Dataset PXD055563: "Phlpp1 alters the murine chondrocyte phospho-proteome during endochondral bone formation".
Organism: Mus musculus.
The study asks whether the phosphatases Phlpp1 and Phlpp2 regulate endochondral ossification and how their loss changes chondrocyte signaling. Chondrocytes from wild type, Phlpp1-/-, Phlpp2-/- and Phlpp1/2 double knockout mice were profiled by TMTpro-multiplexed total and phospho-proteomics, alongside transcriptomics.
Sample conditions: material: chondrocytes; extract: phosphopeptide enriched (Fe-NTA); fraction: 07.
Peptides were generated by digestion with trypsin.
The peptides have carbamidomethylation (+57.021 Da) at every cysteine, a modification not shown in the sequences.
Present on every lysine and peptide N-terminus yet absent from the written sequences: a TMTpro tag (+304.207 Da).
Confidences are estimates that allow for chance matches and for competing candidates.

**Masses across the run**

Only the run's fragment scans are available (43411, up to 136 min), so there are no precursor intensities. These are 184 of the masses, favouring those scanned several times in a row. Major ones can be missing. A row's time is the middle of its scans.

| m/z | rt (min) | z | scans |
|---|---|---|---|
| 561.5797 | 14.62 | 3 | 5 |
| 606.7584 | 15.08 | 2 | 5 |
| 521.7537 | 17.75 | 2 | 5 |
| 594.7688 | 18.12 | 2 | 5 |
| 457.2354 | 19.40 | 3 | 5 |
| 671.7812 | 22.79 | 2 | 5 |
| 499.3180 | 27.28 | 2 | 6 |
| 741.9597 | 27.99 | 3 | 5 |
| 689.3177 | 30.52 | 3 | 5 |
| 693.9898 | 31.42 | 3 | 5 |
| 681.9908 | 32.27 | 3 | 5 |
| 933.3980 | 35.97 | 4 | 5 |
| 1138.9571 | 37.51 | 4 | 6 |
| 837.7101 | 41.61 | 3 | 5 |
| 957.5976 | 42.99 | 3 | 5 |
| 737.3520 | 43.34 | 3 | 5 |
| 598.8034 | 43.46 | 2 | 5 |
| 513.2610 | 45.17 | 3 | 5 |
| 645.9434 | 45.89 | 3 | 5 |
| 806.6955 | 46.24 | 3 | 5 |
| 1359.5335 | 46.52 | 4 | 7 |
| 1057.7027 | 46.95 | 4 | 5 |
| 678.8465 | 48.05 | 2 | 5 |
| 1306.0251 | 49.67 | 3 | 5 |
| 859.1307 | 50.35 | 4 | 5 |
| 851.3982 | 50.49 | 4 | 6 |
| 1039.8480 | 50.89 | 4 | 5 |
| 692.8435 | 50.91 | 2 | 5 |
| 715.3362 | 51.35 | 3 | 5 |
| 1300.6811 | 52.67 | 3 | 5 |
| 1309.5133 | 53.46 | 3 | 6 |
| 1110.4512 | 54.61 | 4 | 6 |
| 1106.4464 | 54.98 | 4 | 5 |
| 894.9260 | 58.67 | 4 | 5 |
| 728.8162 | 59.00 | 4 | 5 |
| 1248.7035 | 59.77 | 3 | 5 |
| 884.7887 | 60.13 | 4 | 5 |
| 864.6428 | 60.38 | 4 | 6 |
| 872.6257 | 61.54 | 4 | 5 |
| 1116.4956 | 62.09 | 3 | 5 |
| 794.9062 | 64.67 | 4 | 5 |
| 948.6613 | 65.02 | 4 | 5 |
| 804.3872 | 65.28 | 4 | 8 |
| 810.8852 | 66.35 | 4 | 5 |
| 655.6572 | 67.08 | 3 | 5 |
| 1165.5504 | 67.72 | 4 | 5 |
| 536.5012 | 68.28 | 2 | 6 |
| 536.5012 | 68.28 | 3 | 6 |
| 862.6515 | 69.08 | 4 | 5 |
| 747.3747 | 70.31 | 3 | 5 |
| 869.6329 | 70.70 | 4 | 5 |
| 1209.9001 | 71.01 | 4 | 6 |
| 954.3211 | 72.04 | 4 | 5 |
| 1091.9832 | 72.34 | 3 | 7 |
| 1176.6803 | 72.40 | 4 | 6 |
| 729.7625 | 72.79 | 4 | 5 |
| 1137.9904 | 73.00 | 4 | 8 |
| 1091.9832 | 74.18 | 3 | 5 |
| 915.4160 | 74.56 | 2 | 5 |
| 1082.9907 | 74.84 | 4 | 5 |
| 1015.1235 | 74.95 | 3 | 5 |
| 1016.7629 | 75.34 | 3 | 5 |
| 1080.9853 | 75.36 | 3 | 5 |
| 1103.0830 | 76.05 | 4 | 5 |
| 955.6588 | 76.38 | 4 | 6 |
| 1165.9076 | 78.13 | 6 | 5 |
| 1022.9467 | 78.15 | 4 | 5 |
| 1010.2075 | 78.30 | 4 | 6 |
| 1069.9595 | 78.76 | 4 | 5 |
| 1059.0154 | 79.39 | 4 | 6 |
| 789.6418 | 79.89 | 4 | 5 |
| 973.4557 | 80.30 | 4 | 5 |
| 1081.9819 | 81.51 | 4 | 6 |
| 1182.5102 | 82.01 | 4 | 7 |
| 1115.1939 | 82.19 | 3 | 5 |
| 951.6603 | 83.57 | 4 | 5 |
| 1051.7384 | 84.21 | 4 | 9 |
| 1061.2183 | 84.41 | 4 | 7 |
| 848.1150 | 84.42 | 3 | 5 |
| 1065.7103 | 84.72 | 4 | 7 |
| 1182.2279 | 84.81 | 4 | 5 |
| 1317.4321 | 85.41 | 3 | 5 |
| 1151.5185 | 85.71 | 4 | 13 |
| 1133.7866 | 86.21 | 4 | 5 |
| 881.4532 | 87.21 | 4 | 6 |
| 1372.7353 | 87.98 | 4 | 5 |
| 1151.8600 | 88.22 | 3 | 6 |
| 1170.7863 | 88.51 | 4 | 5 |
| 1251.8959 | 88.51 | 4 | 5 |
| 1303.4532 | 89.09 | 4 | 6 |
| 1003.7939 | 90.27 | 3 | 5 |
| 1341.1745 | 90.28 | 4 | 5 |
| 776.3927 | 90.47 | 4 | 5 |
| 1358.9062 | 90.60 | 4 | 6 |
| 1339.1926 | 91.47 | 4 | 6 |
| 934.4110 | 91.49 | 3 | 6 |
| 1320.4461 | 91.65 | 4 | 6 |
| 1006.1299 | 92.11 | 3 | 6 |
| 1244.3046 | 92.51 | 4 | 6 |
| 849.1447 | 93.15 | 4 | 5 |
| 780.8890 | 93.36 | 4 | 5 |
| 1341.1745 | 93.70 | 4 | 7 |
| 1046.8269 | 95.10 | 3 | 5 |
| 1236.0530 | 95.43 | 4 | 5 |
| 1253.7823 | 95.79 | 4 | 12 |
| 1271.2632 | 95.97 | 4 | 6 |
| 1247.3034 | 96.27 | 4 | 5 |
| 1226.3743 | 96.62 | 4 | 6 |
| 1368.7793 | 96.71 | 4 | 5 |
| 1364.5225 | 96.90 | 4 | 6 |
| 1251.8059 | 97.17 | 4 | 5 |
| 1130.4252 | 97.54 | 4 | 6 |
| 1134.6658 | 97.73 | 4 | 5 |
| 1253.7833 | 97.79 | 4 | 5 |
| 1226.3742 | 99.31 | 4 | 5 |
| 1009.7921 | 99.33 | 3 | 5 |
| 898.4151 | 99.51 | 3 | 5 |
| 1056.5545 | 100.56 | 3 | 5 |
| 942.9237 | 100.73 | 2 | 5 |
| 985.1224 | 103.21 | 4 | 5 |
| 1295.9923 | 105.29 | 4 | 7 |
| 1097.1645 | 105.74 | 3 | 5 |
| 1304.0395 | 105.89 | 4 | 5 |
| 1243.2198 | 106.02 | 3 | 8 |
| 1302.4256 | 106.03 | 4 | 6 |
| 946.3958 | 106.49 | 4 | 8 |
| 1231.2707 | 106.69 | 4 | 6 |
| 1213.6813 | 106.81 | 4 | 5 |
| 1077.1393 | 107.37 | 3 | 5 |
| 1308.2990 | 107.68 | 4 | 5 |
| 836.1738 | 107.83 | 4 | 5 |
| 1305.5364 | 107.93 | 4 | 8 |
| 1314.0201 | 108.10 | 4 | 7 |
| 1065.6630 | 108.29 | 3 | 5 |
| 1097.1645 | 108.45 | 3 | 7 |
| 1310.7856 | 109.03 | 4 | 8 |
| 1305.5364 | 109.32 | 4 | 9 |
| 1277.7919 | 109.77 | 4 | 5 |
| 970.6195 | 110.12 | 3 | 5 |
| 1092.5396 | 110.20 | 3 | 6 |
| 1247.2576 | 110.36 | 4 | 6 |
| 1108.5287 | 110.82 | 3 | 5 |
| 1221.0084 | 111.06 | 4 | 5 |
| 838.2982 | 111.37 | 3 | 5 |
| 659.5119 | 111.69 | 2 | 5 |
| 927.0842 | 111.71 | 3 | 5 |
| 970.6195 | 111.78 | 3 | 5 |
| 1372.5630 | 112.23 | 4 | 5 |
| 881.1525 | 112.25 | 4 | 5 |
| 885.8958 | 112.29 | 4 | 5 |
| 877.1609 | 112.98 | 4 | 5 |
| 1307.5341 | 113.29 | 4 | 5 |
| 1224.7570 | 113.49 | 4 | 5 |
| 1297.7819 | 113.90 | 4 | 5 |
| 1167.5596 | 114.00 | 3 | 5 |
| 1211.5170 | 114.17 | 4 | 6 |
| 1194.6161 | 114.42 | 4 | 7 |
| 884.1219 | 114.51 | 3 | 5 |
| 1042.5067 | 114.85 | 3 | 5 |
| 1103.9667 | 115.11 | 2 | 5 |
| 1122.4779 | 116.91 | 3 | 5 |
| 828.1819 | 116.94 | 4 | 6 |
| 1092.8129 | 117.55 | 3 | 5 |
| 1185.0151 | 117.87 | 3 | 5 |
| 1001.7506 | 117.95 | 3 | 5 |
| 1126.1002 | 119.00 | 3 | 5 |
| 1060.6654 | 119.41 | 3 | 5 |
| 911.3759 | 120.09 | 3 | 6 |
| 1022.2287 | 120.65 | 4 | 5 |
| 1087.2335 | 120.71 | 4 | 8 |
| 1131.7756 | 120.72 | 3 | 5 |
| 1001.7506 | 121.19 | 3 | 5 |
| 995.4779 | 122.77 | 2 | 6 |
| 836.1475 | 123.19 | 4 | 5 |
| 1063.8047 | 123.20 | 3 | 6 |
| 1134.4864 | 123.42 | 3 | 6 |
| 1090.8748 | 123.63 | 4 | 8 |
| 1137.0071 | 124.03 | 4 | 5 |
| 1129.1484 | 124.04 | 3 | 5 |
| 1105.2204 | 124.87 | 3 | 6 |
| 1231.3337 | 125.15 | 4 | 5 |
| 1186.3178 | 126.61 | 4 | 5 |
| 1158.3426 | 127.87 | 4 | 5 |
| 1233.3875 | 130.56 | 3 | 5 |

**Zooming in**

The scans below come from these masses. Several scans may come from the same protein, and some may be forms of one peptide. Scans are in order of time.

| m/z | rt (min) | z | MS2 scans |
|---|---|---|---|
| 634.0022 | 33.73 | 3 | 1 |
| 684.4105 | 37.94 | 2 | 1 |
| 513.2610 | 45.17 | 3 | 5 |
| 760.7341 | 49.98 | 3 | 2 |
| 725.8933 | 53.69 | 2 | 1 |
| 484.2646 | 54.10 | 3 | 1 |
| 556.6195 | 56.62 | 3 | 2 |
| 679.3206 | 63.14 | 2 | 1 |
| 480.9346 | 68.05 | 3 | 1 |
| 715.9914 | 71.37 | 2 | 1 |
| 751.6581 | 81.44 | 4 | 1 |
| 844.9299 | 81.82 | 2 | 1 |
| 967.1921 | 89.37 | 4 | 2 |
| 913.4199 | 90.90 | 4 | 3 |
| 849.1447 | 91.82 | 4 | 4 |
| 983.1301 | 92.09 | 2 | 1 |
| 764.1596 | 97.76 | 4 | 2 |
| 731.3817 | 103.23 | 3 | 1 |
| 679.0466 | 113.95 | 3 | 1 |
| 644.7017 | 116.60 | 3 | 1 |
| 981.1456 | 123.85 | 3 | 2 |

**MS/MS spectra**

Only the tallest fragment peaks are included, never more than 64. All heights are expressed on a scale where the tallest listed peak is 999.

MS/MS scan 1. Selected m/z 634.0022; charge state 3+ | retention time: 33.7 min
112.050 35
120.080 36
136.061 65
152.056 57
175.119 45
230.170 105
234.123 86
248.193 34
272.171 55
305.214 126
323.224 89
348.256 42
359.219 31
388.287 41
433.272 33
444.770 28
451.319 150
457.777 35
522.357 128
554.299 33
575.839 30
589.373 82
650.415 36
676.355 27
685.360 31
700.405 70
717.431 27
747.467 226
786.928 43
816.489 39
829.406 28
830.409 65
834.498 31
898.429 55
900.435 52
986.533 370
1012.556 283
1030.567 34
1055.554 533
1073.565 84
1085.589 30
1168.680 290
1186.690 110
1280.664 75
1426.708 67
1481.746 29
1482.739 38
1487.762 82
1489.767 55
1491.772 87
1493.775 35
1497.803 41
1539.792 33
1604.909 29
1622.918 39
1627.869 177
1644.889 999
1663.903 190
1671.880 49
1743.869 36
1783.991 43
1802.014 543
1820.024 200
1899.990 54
ID: QRQPGDS[+79.9663]PQAK
Conf.: 99%
Peak assignments:
305.214	whole tag
359.219	b3 2+
433.272	b1
451.319	y1
522.357	y2
589.373	b2
650.415	y3
676.355	b10-H3PO4 2+
700.405	b3-NH3
717.431	b3
747.467	y4
816.489	y5-H3PO4
986.533	b6
1055.554	b7-H3PO4
1085.589	y8-H3PO4
1280.664	b9-H3PO4
1899.990	prec

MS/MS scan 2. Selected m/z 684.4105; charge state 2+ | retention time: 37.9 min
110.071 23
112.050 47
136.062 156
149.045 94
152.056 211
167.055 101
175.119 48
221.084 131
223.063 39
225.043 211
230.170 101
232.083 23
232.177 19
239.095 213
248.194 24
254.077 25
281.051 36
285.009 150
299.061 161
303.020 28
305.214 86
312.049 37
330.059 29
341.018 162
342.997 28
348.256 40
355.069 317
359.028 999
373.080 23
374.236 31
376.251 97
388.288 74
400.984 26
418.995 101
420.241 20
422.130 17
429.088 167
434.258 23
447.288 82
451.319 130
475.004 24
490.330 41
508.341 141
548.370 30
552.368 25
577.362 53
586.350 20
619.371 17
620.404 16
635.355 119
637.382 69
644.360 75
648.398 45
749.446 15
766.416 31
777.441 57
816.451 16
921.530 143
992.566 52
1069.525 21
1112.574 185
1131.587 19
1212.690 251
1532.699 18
ID: AAPGSQTK
Conf.: 90%
Peak assignments:
305.214	whole tag
348.256	a1
376.251	b1
447.288	b2
451.319	y1
552.368	y2
749.446	y4-H2O
816.451	b6
921.530	y6
992.566	y7

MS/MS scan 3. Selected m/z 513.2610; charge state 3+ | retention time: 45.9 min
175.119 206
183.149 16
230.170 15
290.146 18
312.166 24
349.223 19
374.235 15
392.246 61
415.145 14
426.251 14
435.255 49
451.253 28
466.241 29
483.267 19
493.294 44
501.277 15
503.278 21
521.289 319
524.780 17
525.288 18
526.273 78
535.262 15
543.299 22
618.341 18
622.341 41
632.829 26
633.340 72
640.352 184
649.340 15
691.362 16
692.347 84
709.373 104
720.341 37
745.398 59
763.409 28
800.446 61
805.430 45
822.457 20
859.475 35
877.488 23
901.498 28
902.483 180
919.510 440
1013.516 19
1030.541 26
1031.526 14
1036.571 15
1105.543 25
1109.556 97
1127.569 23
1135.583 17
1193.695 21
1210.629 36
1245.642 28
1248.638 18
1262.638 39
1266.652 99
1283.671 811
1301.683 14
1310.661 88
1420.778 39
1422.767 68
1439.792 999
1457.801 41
ID: SEPIS[+79.9663]PPRDR
Conf.: 99%
Peak assignments:
175.119	y1
290.146	y2
312.166	y5-NH3 2+
392.246	b1
466.241	internal-PPRD
493.294	a2
503.278	b2-H2O
521.289	b2
524.780	y9-H3PO4 2+
525.288	y4-H2O
526.273	y4-NH3
543.299	y4
618.341	b3
622.341	y5-H2O
633.340	b9-H3PO4 2+
640.352	y5
709.373	y6-H3PO4
800.446	b5-H3PO4
822.457	y7-H3PO4
919.510	y8-H3PO4
1248.638	b8

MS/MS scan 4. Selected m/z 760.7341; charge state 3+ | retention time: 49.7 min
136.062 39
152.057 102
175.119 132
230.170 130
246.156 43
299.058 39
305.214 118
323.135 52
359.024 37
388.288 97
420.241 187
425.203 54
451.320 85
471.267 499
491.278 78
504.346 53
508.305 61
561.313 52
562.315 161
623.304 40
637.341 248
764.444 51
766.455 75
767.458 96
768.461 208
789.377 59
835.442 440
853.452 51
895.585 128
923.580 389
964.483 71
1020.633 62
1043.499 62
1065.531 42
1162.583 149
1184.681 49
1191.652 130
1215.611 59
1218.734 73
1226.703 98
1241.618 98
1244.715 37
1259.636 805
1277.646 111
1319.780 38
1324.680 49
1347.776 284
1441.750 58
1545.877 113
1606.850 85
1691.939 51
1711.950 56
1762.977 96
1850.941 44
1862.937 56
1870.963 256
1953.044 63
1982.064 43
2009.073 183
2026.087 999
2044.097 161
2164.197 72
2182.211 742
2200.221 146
ID: DAKPPTEPTPS[+79.9663]PQAR
Conf.: 98%
Peak assignments:
175.119	y1
246.156	y2
305.214	whole tag
420.241	b1
425.203	internal-PPTE
471.267	y4
491.278	b2
504.346	internal-AK
623.304	internal-PPTEPT
637.341	y6-H3PO4
764.444	b9-H2O 2+
835.442	y8-H3PO4
895.585	a3
923.580	b3
964.483	y9-H3PO4
1020.633	b4
1065.531	y10-H3PO4
1162.583	y11-H3PO4
1218.734	b6
1259.636	y12-H3PO4
1319.780	a7
1347.776	b7
1545.877	b9
1691.939	y13-H3PO4
1711.950	b11-H3PO4
1762.977	y14-H3PO4

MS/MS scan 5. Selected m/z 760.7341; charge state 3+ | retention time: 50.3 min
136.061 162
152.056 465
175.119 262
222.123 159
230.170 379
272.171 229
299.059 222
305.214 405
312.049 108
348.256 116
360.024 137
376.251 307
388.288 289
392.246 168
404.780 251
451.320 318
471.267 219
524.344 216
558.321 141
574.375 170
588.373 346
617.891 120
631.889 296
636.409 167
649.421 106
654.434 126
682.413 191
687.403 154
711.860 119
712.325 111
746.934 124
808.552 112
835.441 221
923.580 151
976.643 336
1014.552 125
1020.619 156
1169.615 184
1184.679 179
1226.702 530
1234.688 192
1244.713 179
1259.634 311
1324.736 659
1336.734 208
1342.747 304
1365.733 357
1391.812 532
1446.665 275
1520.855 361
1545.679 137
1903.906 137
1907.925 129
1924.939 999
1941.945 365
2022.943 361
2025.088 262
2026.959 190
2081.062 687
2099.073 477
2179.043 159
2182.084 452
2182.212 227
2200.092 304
The same precursor as scan 4. Recurring here: scan 4's b3, b4, y1 and y4.
ID: DAKPPTEPTPS[+79.9663]PQAR
Conf.: 60%
Alternative assignments: DAKPPTEPT[+79.9663]PSPQAR (25%)
Localization is not certain.
Peak assignments (best match):
175.119	y1
305.214	whole tag
392.246	a1
471.267	y4
835.441	y8-H3PO4
923.580	b3
1020.619	b4
1259.634	y12-H3PO4

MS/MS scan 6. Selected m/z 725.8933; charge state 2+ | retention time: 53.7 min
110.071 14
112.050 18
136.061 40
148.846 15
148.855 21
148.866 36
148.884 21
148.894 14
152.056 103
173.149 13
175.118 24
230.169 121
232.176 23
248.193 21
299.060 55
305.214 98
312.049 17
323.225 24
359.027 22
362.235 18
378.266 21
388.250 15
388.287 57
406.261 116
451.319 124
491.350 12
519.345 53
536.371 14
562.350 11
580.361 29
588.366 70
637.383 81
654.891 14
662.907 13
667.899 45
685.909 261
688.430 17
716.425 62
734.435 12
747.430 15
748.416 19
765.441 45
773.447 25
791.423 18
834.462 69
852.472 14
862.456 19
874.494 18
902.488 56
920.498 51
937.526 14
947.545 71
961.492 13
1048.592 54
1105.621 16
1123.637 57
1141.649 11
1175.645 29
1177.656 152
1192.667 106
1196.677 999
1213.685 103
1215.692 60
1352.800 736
ID: TLS[+79.9663]QGEK
Conf.: 99%
Peak assignments:
305.214	whole tag
378.266	a1
406.261	b1
451.319	y1
491.350	a2
519.345	b2
562.350	y2-H2O
580.361	y2
588.366	b3-H3PO4
637.383	y3
716.425	b4-H3PO4
747.430	y4-H2O
748.416	y4-NH3
765.441	y4
773.447	b5-H3PO4
834.462	y5-H3PO4
902.488	b6-H3PO4
947.545	y6-H3PO4

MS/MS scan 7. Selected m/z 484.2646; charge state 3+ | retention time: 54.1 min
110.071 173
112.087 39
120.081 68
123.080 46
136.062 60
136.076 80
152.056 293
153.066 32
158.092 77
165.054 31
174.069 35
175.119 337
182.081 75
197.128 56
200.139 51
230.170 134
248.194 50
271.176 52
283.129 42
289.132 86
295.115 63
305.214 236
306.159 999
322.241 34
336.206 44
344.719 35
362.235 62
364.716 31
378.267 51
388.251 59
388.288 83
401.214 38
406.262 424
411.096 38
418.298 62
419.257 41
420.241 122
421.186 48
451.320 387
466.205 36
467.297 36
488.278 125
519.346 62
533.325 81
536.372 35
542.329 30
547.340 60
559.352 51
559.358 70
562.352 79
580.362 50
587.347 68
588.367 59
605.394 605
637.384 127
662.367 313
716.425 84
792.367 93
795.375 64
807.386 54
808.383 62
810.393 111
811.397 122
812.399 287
The same neutral mass as scan 6, in a different charge state and at about the same time. The peaks in common include that scan's b1, b2, y1, y2 and y3.
ID: TLS[+79.9663]QGEK
Conf.: 99%
Peak assignments:
305.214	whole tag
378.267	a1
406.262	b1
451.320	y1
519.346	b2
562.352	y2-H2O
580.362	y2
588.367	b3-H3PO4
637.384	y3
716.425	b4-H3PO4

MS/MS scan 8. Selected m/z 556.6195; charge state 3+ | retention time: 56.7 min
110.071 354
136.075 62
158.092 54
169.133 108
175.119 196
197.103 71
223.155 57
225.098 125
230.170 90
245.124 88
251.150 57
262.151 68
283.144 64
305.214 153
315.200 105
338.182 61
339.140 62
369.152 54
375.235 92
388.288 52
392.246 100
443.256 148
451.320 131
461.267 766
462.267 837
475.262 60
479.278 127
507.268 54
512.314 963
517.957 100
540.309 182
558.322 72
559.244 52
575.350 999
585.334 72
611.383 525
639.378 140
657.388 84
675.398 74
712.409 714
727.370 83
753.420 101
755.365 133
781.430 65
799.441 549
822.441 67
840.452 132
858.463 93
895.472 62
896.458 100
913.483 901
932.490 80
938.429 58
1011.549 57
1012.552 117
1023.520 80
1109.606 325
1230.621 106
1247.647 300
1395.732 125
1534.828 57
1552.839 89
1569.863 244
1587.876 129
ID: SS[+79.9663]PVNSHLSLSR
Conf.: 98%
Peak assignments:
110.071	immonium H
158.092	y1-NH3
175.119	y1
197.103	internal-SH-CO
223.155	internal-HL-CO
225.098	internal-SH
245.124	y2-NH3
251.150	internal-HL
262.151	y2
305.214	whole tag
338.182	internal-SHL
339.140	internal-NSH
375.235	y3
392.246	b1
461.267	b2-H3PO4
462.267	y4
558.322	b3-H3PO4
559.244	b2
575.350	y5
657.388	b4-H3PO4
712.409	y6
727.370	a4
755.365	b4
781.430	y7-H2O
799.441	y7
858.463	b6-H3PO4
895.472	y8-H2O
896.458	y8-NH3
913.483	y8
938.429	b6-H2O
1012.552	y9
1109.606	y10

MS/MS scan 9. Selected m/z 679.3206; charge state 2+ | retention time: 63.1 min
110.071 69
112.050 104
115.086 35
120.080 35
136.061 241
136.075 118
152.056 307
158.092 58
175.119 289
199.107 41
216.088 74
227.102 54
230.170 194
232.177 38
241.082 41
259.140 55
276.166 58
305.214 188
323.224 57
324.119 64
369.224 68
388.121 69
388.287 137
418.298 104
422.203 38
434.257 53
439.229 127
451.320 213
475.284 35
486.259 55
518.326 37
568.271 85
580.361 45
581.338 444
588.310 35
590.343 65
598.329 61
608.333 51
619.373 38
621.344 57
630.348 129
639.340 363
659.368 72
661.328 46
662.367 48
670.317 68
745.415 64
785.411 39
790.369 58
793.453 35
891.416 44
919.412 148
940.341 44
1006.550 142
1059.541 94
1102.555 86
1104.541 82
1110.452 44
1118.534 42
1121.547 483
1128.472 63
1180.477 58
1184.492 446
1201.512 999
ID: LY[+79.9663]EEYTR
Conf.: 99%
Peak assignments:
136.075	immonium Y
158.092	y1-NH3
175.119	y1
259.140	y2-NH3
276.166	y2
305.214	whole tag
418.298	b1
422.203	y3-NH3
439.229	y3
568.271	y4
661.328	b2
670.317	prec-H2O 2+
790.369	b3
891.416	a4
919.412	b4
940.341	y6

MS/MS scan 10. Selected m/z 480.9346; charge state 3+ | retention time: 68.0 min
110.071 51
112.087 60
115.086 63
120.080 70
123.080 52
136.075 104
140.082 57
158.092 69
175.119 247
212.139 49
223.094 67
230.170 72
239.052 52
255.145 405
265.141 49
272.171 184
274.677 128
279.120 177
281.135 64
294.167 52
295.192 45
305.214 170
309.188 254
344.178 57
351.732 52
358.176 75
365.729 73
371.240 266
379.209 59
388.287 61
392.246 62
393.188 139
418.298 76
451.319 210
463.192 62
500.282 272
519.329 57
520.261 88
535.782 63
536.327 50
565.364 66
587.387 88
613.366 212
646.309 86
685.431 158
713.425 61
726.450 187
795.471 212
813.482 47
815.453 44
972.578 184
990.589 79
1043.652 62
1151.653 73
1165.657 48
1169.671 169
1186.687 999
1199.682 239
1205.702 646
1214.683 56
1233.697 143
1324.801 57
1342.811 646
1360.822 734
ID: SRS[+79.9663]LLEVPR
Conf.: 98%
Peak assignments:
112.087	immonium R-NH3
158.092	y1-NH3
175.119	y1
255.145	y2-NH3
272.171	y2
274.677	b2 2+
305.214	whole tag
309.188	b3-H3PO4 2+
358.176	b3 2+
365.729	b4-H3PO4 2+
371.240	y3
392.246	b1
500.282	y4
535.782	b6 2+
536.327	b7-H3PO4 2+
613.366	y5
726.450	y6
795.471	y7-H3PO4
972.578	b6-H3PO4

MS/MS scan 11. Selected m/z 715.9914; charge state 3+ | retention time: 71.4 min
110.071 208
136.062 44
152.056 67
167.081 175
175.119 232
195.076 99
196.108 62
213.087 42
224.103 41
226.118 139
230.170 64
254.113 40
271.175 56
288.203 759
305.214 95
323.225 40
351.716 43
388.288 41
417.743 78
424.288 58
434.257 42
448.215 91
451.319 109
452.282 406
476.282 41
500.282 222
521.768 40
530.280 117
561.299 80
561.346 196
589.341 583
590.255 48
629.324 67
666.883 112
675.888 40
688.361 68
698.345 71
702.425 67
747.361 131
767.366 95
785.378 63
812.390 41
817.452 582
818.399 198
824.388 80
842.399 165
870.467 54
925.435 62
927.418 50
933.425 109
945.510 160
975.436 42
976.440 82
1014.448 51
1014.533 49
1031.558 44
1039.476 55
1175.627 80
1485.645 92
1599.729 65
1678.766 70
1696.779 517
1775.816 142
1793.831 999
ID: FHLDQNM[+15.9949]GSS[+79.9663]EPDLR
Conf.: 85%
Alternative assignments: FHLDQNM[+15.9949]GS[+79.9663]SEPDLR (15%)
Localization is not certain.
Peak assignments (best match):
110.071	immonium H
175.119	y1
213.087	internal-PD
271.175	y2-NH3
288.203	y2
305.214	whole tag
351.716	b3 2+
424.288	a1
452.282	b1
500.282	y4
521.768	b6-NH3 2+
530.280	b6 2+
561.346	a2
589.341	b2
629.324	y5
698.345	y6-H3PO4
702.425	b3
785.378	y7-H3PO4
817.452	b4
842.399	y8-H3PO4
945.510	b5

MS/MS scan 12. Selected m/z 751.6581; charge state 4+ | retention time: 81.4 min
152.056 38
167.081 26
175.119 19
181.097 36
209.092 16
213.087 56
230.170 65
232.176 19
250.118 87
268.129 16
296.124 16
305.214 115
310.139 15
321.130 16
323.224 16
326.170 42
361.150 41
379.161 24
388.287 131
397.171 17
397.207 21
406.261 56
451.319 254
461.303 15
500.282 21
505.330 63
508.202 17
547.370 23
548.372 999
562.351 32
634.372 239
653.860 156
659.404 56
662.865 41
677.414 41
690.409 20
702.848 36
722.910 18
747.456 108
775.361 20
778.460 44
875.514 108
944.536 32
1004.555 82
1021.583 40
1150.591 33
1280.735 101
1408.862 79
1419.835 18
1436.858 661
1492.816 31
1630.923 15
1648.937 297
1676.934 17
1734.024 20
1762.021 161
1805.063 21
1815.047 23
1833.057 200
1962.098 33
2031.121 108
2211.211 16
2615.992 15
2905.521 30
ID: TVELQEKPDLAES[+79.9663]PTEPK
Conf.: 99%
Peak assignments:
213.087	internal-PD
305.214	whole tag
326.170	internal-PDL
397.207	internal-PDLA
406.261	b1
451.319	y1
505.330	b2
548.372	y2
562.351	internal-EK
634.372	b3
659.404	y3-H2O
677.414	y3
690.409	internal-QEK
747.456	b4
778.460	y4
875.514	b5
944.536	y6-H3PO4
1004.555	b6
1408.862	a7
1419.835	b7-NH3
1436.858	b7
1630.923	b9-H2O
1648.937	b9
1734.024	a10
1762.021	b10
1805.063	a11
1815.047	b11-H2O
1833.057	b11
1962.098	b12
2031.121	b13-H3PO4

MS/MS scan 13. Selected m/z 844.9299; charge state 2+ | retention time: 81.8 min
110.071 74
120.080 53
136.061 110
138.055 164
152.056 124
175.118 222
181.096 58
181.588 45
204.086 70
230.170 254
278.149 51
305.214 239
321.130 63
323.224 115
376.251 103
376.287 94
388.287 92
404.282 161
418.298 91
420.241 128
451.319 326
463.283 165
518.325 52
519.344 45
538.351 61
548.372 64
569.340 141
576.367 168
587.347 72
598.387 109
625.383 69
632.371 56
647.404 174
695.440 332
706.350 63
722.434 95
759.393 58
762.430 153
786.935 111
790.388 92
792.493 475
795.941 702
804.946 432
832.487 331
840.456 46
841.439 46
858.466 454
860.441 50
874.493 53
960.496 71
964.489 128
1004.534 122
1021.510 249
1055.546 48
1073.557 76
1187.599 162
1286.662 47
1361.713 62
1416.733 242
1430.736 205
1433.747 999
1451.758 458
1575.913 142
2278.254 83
ID: VNS[+79.9663]GDTVGSSLLR
Conf.: 99%
Peak assignments:
175.118	y1
305.214	whole tag
376.287	a1
404.282	b1
518.325	b2
587.347	b3-H3PO4
632.371	y6
759.393	b5-H3PO4
795.941	prec-H3PO4 2+
832.487	y8
860.441	b6-H3PO4
1004.534	y10
1073.557	y11-H3PO4
1187.599	y12-H3PO4

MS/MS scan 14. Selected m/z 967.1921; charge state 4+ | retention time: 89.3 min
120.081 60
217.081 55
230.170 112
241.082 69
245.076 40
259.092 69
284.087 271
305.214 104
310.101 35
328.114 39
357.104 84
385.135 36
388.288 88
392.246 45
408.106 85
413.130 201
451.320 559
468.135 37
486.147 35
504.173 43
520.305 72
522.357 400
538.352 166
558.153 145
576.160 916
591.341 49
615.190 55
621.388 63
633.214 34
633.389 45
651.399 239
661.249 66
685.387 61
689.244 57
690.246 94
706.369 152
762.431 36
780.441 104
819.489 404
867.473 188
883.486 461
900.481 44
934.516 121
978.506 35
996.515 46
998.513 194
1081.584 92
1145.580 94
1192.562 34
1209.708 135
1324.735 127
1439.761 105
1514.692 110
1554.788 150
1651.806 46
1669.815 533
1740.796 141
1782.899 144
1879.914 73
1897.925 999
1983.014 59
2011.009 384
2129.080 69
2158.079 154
ID: SGAADAKDDDDIDLFGS[+79.9663]DDEEESEEAK
Conf.: 99%
Peak assignments:
120.081	immonium F
217.081	internal-ES
241.082	internal-EE-H2O
245.076	internal-DE
259.092	internal-EE
305.214	whole tag
392.246	b1
451.320	y1
520.305	b3
522.357	y2
591.341	b4
633.389	y3-H2O
651.399	y3
706.369	b5
762.431	y4-H2O
780.441	y4
867.473	y5
978.506	y6-H2O
996.515	y6
1209.708	b7
1324.735	b8
1439.761	b9
1554.788	b10
1651.806	b11-H2O
1669.815	b11
1782.899	b12
1879.914	b13-H2O
1897.925	b13
1983.014	a14
2011.009	b14
2158.079	b15

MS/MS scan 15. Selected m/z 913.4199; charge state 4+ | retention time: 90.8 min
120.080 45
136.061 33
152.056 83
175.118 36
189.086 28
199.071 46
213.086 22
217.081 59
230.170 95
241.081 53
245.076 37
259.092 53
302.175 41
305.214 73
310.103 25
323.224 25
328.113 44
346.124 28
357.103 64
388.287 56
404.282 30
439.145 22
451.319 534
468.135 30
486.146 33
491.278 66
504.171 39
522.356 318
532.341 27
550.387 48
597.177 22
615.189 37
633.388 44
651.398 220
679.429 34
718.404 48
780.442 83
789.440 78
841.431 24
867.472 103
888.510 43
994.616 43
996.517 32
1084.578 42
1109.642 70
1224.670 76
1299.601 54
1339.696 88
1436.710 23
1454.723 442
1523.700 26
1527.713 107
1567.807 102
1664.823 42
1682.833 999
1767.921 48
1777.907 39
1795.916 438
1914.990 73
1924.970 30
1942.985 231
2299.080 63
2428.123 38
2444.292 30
Against scan 14, the neutral mass is about 215.09 Da lighter. Shared peaks include that scan's y1, y2, y3, y4, y5 and y6. Shifted by that mass: scan 14's b5 to 491.278 (b2 here), b7 to 994.616 (b4 here), b8 to 1109.642 (b5 here), b9 to 1224.670 (b6 here), b10 to 1339.696 (b7 here).
ID: ADAKDDDDIDLFGS[+79.9663]DDEEESEEAK
Conf.: 99%
Peak assignments:
120.080	immonium F
189.086	internal-ES-CO
199.071	internal-ES-H2O
217.081	internal-ES
241.081	internal-EE-H2O
245.076	internal-DE
259.092	internal-EE
305.214	whole tag
328.113	internal-EES-H2O
346.124	internal-EES
451.319	y1
491.278	b2
522.356	y2
633.388	y3-H2O
651.398	y3
780.442	y4
867.472	y5
994.616	b4
996.517	y6
1109.642	b5
1224.670	b6
1339.696	b7
1436.710	b8-H2O
1454.723	b8
1567.807	b9
1664.823	b10-H2O
1682.833	b10
1767.921	a11
1777.907	b11-H2O
1795.916	b11
1914.990	a12
1924.970	b12-H2O
1942.985	b12
2299.080	b16-H3PO4
2428.123	b17-H3PO4

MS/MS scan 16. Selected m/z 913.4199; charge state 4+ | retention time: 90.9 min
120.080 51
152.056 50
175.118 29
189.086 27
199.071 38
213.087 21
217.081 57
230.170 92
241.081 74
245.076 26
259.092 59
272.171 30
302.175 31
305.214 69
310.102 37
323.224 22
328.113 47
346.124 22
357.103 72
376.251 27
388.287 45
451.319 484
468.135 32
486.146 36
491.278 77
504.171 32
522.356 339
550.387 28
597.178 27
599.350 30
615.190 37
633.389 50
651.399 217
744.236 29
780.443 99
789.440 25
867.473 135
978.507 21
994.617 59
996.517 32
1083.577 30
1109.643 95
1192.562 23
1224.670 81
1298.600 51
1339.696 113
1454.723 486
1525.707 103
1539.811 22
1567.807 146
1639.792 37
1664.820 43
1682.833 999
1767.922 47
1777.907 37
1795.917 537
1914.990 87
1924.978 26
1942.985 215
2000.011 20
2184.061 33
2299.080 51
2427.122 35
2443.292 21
Same precursor as scan 15 and at about the same time. The peaks in common include scan 15's b11, b12, y1, y2, y3, y4, y5 and y6.
ID: ADAKDDDDIDLFGS[+79.9663]DDEEESEEAK
Conf.: 99%
Peak assignments:
120.080	immonium F
189.086	internal-ES-CO
199.071	internal-ES-H2O
217.081	internal-ES
241.081	internal-EE-H2O
245.076	internal-DE
259.092	internal-EE
305.214	whole tag
328.113	internal-EES-H2O
346.124	internal-EES
376.251	b1
451.319	y1
491.278	b2
522.356	y2
633.389	y3-H2O
651.399	y3
780.443	y4
867.473	y5
978.507	y6-H2O
994.617	b4
996.517	y6
1109.643	b5
1224.670	b6
1339.696	b7
1454.723	b8
1539.811	a9
1567.807	b9
1664.820	b10-H2O
1682.833	b10
1767.922	a11
1777.907	b11-H2O
1795.917	b11
1914.990	a12
1924.978	b12-H2O
1942.985	b12
2000.011	b13
2184.061	b15-H3PO4
2299.080	b16-H3PO4

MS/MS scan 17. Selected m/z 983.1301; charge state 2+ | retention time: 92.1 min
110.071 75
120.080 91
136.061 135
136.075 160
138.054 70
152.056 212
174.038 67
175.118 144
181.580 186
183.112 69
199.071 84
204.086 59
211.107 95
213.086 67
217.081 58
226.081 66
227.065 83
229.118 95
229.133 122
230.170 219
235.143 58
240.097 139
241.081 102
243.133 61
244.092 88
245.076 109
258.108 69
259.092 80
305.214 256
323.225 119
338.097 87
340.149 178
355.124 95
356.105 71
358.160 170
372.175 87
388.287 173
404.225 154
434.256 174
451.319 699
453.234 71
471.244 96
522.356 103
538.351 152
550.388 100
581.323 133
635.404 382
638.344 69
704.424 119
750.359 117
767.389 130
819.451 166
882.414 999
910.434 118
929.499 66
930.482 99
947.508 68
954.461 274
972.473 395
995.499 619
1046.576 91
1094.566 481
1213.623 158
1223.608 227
ID: no reliable match

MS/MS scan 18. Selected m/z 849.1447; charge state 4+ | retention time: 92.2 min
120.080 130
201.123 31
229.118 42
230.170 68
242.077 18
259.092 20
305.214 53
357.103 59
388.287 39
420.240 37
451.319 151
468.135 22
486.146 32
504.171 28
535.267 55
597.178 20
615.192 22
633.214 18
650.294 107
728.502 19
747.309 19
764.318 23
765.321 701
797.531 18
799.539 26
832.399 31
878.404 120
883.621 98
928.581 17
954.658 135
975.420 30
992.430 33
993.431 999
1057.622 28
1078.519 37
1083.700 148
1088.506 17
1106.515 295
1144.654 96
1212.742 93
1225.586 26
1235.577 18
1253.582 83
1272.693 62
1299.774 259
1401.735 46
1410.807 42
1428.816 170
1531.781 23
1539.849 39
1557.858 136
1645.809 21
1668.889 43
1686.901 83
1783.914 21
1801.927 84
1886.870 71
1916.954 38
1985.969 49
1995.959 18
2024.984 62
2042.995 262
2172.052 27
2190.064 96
ID: DDDDIDLFGS[+79.9663]DDEEESEEAKK
Conf.: 99%
Peak assignments:
120.080	immonium F
201.123	internal-DI-CO
229.118	internal-DI
259.092	internal-EE
305.214	whole tag
420.240	b1
451.319	y1
535.267	b2
650.294	b3
747.309	b4-H2O
765.321	b4
878.404	b5
883.621	y2
954.658	y3
975.420	b6-H2O
993.431	b6
1078.519	a7
1083.700	y4
1088.506	b7-H2O
1106.515	b7
1212.742	y5
1225.586	a8
1235.577	b8-H2O
1253.582	b8
1299.774	y6
1410.807	y7-H2O
1428.816	y7
1539.849	y8-H2O
1557.858	y8
1668.889	y9-H2O
1686.901	y9
1783.914	y10-H2O
1801.927	y10
1916.954	y11
1985.969	y12-H3PO4
2042.995	y13-H3PO4
2190.064	y14-H3PO4

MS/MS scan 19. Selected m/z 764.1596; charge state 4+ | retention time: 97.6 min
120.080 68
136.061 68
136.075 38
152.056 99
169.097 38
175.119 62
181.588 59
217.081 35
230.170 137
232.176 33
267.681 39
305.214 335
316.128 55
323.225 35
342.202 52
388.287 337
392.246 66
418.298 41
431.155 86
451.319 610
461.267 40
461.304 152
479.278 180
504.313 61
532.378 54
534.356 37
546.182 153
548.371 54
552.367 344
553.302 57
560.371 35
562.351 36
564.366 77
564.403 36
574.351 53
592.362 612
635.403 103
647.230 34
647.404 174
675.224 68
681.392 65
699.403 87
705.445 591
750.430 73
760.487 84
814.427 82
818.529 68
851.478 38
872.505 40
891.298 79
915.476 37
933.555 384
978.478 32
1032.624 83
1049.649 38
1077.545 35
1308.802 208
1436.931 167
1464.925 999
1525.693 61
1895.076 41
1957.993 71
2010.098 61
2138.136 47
ID: SSILLDVKPW[+31.9898]DDETDM[+15.9949]TK
Conf.: 85%
Peak assignments:
217.081	internal-TD
267.681	y2-H2O 2+
305.214	whole tag
316.128	internal-PW[+31.9898]
342.202	internal-LLD
392.246	b1
431.155	internal-PW[+31.9898]D
451.319	y1
461.267	b2-H2O
479.278	b2
532.378	internal-VK
534.356	y2-H2O
546.182	internal-PW[+31.9898]DD
552.367	y2
564.366	a3
574.351	b3-H2O
592.362	b3
635.403	y3-CH4SO
647.404	internal-DVK
675.224	internal-PW[+31.9898]DDE
681.392	y3-H2O
699.403	y3
705.445	b4
750.430	y4-CH4SO
760.487	internal-LDVK
814.427	y4
818.529	b5
851.478	y5-CH4SO
915.476	y5
933.555	b6
1032.624	b7
1436.931	a8
1464.925	b8
1525.693	y10-CH4SO
1895.076	b11
1957.993	y11-CH4SO
2010.098	b12

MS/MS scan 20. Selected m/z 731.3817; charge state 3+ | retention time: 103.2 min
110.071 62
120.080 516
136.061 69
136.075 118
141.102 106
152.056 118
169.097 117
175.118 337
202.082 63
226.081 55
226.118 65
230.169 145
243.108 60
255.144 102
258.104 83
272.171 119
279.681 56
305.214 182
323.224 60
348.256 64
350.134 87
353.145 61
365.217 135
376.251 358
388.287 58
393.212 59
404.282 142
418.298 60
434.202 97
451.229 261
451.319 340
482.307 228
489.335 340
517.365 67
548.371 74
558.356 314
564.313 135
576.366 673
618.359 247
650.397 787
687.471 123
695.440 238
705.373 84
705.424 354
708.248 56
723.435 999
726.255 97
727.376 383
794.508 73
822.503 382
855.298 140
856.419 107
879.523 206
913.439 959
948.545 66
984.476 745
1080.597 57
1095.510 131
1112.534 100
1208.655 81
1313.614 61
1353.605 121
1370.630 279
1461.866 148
ID: AISFVGSNQAGEYIFER
Conf.: 99%
Peak assignments:
120.080	immonium F
136.075	immonium Y
175.118	y1
202.082	internal-SN
226.118	y3 2+
243.108	internal-NQ
305.214	whole tag
348.256	a1
350.134	internal-GEY
376.251	b1
434.202	y3-NH3
451.229	y3
489.335	b2
548.371	a3
558.356	b3-H2O
564.313	y4
576.366	b3
695.440	a4
705.424	b4-H2O
723.435	b4
727.376	y5
794.508	a5
822.503	b5
856.419	y6
879.523	b6
913.439	y7
948.545	b7-H2O
984.476	y8
1080.597	b8
1095.510	y9-NH3
1112.534	y9
1208.655	b9
1313.614	y11
1353.605	y12-NH3
1370.630	y12

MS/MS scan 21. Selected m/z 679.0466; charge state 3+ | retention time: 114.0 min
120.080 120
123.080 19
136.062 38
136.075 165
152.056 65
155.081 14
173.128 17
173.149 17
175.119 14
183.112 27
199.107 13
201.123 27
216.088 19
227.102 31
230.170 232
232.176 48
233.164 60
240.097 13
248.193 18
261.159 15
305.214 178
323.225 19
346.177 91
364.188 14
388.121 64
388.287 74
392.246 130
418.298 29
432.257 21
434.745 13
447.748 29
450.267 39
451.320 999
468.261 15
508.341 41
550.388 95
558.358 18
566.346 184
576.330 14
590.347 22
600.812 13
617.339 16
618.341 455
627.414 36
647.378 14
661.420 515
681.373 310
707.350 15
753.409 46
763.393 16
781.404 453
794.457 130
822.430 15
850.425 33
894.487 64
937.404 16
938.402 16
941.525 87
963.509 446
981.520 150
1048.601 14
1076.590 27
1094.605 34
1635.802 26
ID: SPEYLSLFIDDK
Conf.: 99%
Peak assignments:
120.080	immonium F
136.075	immonium Y
173.128	internal-LS-CO
183.112	internal-LS-H2O
199.107	internal-PE-CO
201.123	internal-LS
227.102	internal-PE
233.164	internal-LF-CO
261.159	internal-LF
305.214	whole tag
346.177	internal-YLS-H2O
364.188	internal-YLS
392.246	b1
451.320	y1
566.346	y2
590.347	a3
618.341	b3
681.373	y3
753.409	a4
763.393	b4-H2O
781.404	b4
794.457	y4
894.487	b5
941.525	y5
963.509	b6-H2O
981.520	b6
1076.590	b7-H2O
1094.605	b7

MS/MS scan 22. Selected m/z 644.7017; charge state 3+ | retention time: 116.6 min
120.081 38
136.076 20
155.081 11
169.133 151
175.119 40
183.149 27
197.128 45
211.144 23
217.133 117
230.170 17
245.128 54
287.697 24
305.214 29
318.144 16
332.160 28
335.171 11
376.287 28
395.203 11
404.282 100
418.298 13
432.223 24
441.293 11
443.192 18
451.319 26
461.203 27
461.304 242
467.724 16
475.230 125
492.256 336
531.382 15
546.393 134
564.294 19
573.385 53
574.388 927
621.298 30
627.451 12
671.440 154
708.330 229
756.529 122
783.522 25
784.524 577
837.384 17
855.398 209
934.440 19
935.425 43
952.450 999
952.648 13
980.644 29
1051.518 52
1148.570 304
ID: VGLPLPVPFSEPGYR
Conf.: 99%
Peak assignments:
120.081	immonium F
136.076	immonium Y
155.081	internal-PG
169.133	internal-PV-CO
175.119	y1
183.149	internal-LP-CO
197.128	internal-PV
211.144	internal-LP
217.133	internal-PF-CO
245.128	internal-PF
305.214	whole tag
318.144	internal-PGY
332.160	internal-PFS
376.287	a1
395.203	y3
404.282	b1
461.203	internal-PFSE
461.304	b2
467.724	y8-H2O 2+
475.230	y4-NH3
492.256	y4
546.393	a3
574.388	b3
621.298	y5
671.440	b4
708.330	y6
756.529	a5
784.524	b5
837.384	y7-H2O
855.398	y7
934.440	y8-H2O
935.425	y8-NH3
952.450	y8
952.648	a7
980.644	b7
1051.518	y9
1148.570	y10

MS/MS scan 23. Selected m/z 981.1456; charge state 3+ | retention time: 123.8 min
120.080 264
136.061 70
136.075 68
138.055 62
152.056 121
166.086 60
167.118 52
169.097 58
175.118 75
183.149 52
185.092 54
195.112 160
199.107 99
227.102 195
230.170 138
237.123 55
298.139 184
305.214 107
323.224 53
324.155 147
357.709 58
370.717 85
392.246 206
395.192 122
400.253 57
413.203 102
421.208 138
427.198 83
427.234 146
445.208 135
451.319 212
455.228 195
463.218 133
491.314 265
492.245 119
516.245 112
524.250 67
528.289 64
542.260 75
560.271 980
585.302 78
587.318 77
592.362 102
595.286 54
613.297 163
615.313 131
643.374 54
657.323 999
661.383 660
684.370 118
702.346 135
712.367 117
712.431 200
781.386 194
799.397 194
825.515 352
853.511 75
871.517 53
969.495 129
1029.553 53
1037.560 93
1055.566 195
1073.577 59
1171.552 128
ID: SVTS[+79.9663]PISDFPAPPPYSAVSPPPEAF
Conf.: 90%
Peak assignments:
120.080	immonium F
136.075	immonium Y
166.086	y1
167.118	internal-PP-CO
169.097	internal-PA
185.092	internal-SP
195.112	internal-PP
199.107	internal-PE-CO
227.102	internal-PE
237.123	y2
298.139	internal-PEA
305.214	whole tag
324.155	internal-PPE
392.246	b1
395.192	internal-PPEA
413.203	internal-PISD
421.208	internal-YSAV
445.208	y4-H2O
455.228	internal-PPPY
463.218	y4
491.314	b2
492.245	internal-PPPEA
516.245	internal-PPYSA
542.260	y5-H2O
560.271	y5
592.362	b3
613.297	internal-PPPYSA
615.313	internal-PPYSAV
657.323	y6
661.383	b4-H3PO4
871.517	b6-H3PO4
969.495	b6
1073.577	b8-H3PO4
1171.552	b8

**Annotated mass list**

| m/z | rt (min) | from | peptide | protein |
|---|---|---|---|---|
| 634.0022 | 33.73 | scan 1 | QRQPGDS[+79.9663]PQAK | Eps8l2 |
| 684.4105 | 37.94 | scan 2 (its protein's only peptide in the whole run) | AAPGSQTK | Cfdp1 (rests on one peptide) |
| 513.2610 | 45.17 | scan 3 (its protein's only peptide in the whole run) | SEPIS[+79.9663]PPRDR | Mef2a (rests on one peptide) |
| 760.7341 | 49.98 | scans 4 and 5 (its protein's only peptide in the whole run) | DAKPPTEPTPS[+79.9663]PQAR | P2ry2 (rests on one peptide) |
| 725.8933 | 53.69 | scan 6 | TLS[+79.9663]QGEK | Plekha7 |
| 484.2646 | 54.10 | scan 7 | TLS[+79.9663]QGEK | Plekha7 |
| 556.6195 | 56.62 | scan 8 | SS[+79.9663]PVNSHLSLSR | Wwc2 |
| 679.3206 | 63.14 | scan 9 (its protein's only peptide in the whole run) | LY[+79.9663]EEYTR | Pik3r3 (or a close relative) (rests on one peptide) |
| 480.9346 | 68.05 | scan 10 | SRS[+79.9663]LLEVPR | Plekha7 |
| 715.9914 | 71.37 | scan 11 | FHLDQNM[+15.9949]GSS[+79.9663]EPDLR (site uncertain) | Wwc2 |
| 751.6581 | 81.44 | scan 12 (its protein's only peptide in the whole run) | TVELQEKPDLAES[+79.9663]PTEPK | Rrp7a (rests on one peptide) |
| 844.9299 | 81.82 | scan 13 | VNS[+79.9663]GDTVGSSLLR | Mycbp2 |
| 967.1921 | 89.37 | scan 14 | SGAADAKDDDDIDLFGS[+79.9663]DDEEESEEAK | Eef1b |
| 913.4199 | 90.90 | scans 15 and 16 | ADAKDDDDIDLFGS[+79.9663]DDEEESEEAK | Eef1b |
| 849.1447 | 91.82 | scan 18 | DDDDIDLFGS[+79.9663]DDEEESEEAKK | Eef1b |
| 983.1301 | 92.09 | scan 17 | unknown | - |
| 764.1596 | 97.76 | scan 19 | SSILLDVKPW[+31.9898]DDETDM[+15.9949]TK | Eef1b |
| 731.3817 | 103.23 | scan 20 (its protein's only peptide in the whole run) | AISFVGSNQAGEYIFER | Aldh6a1 (rests on one peptide) |
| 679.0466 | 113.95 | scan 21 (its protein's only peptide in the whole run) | SPEYLSLFIDDK | Cul3 (rests on one peptide) |
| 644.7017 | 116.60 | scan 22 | VGLPLPVPFSEPGYR | Eps8l2 |
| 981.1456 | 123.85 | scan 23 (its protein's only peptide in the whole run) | SVTS[+79.9663]PISDFPAPPPYSAVSPPPEAF | Synpo2 (rests on one peptide) |

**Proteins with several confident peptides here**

- Scans 1 and 22: 2 peptides of Epidermal growth factor receptor kinase substrate 8-like protein 2 (Eps8l2, Q99K30). These scans cover residues 211-221 and 224-238 of its 729 residues.
- Scans 6, 7 and 10: 2 peptides of Pleckstrin homology domain-containing family A member 7 (Plekha7, Q3UIL6). These scans cover residues 551-559 and 1091-1097 of its 1118 residues.
- Scans 8 and 11: 2 peptides of Protein WWC2 (Wwc2, Q6NXJ0). These scans cover residues 253-279 of its 1187 residues.
- Scans 14, 15, 16, 18 and 19: 4 peptides of Elongation factor 1-beta (Eef1b, O70251). These scans cover residues 90-117 and 140-157 of its 225 residues.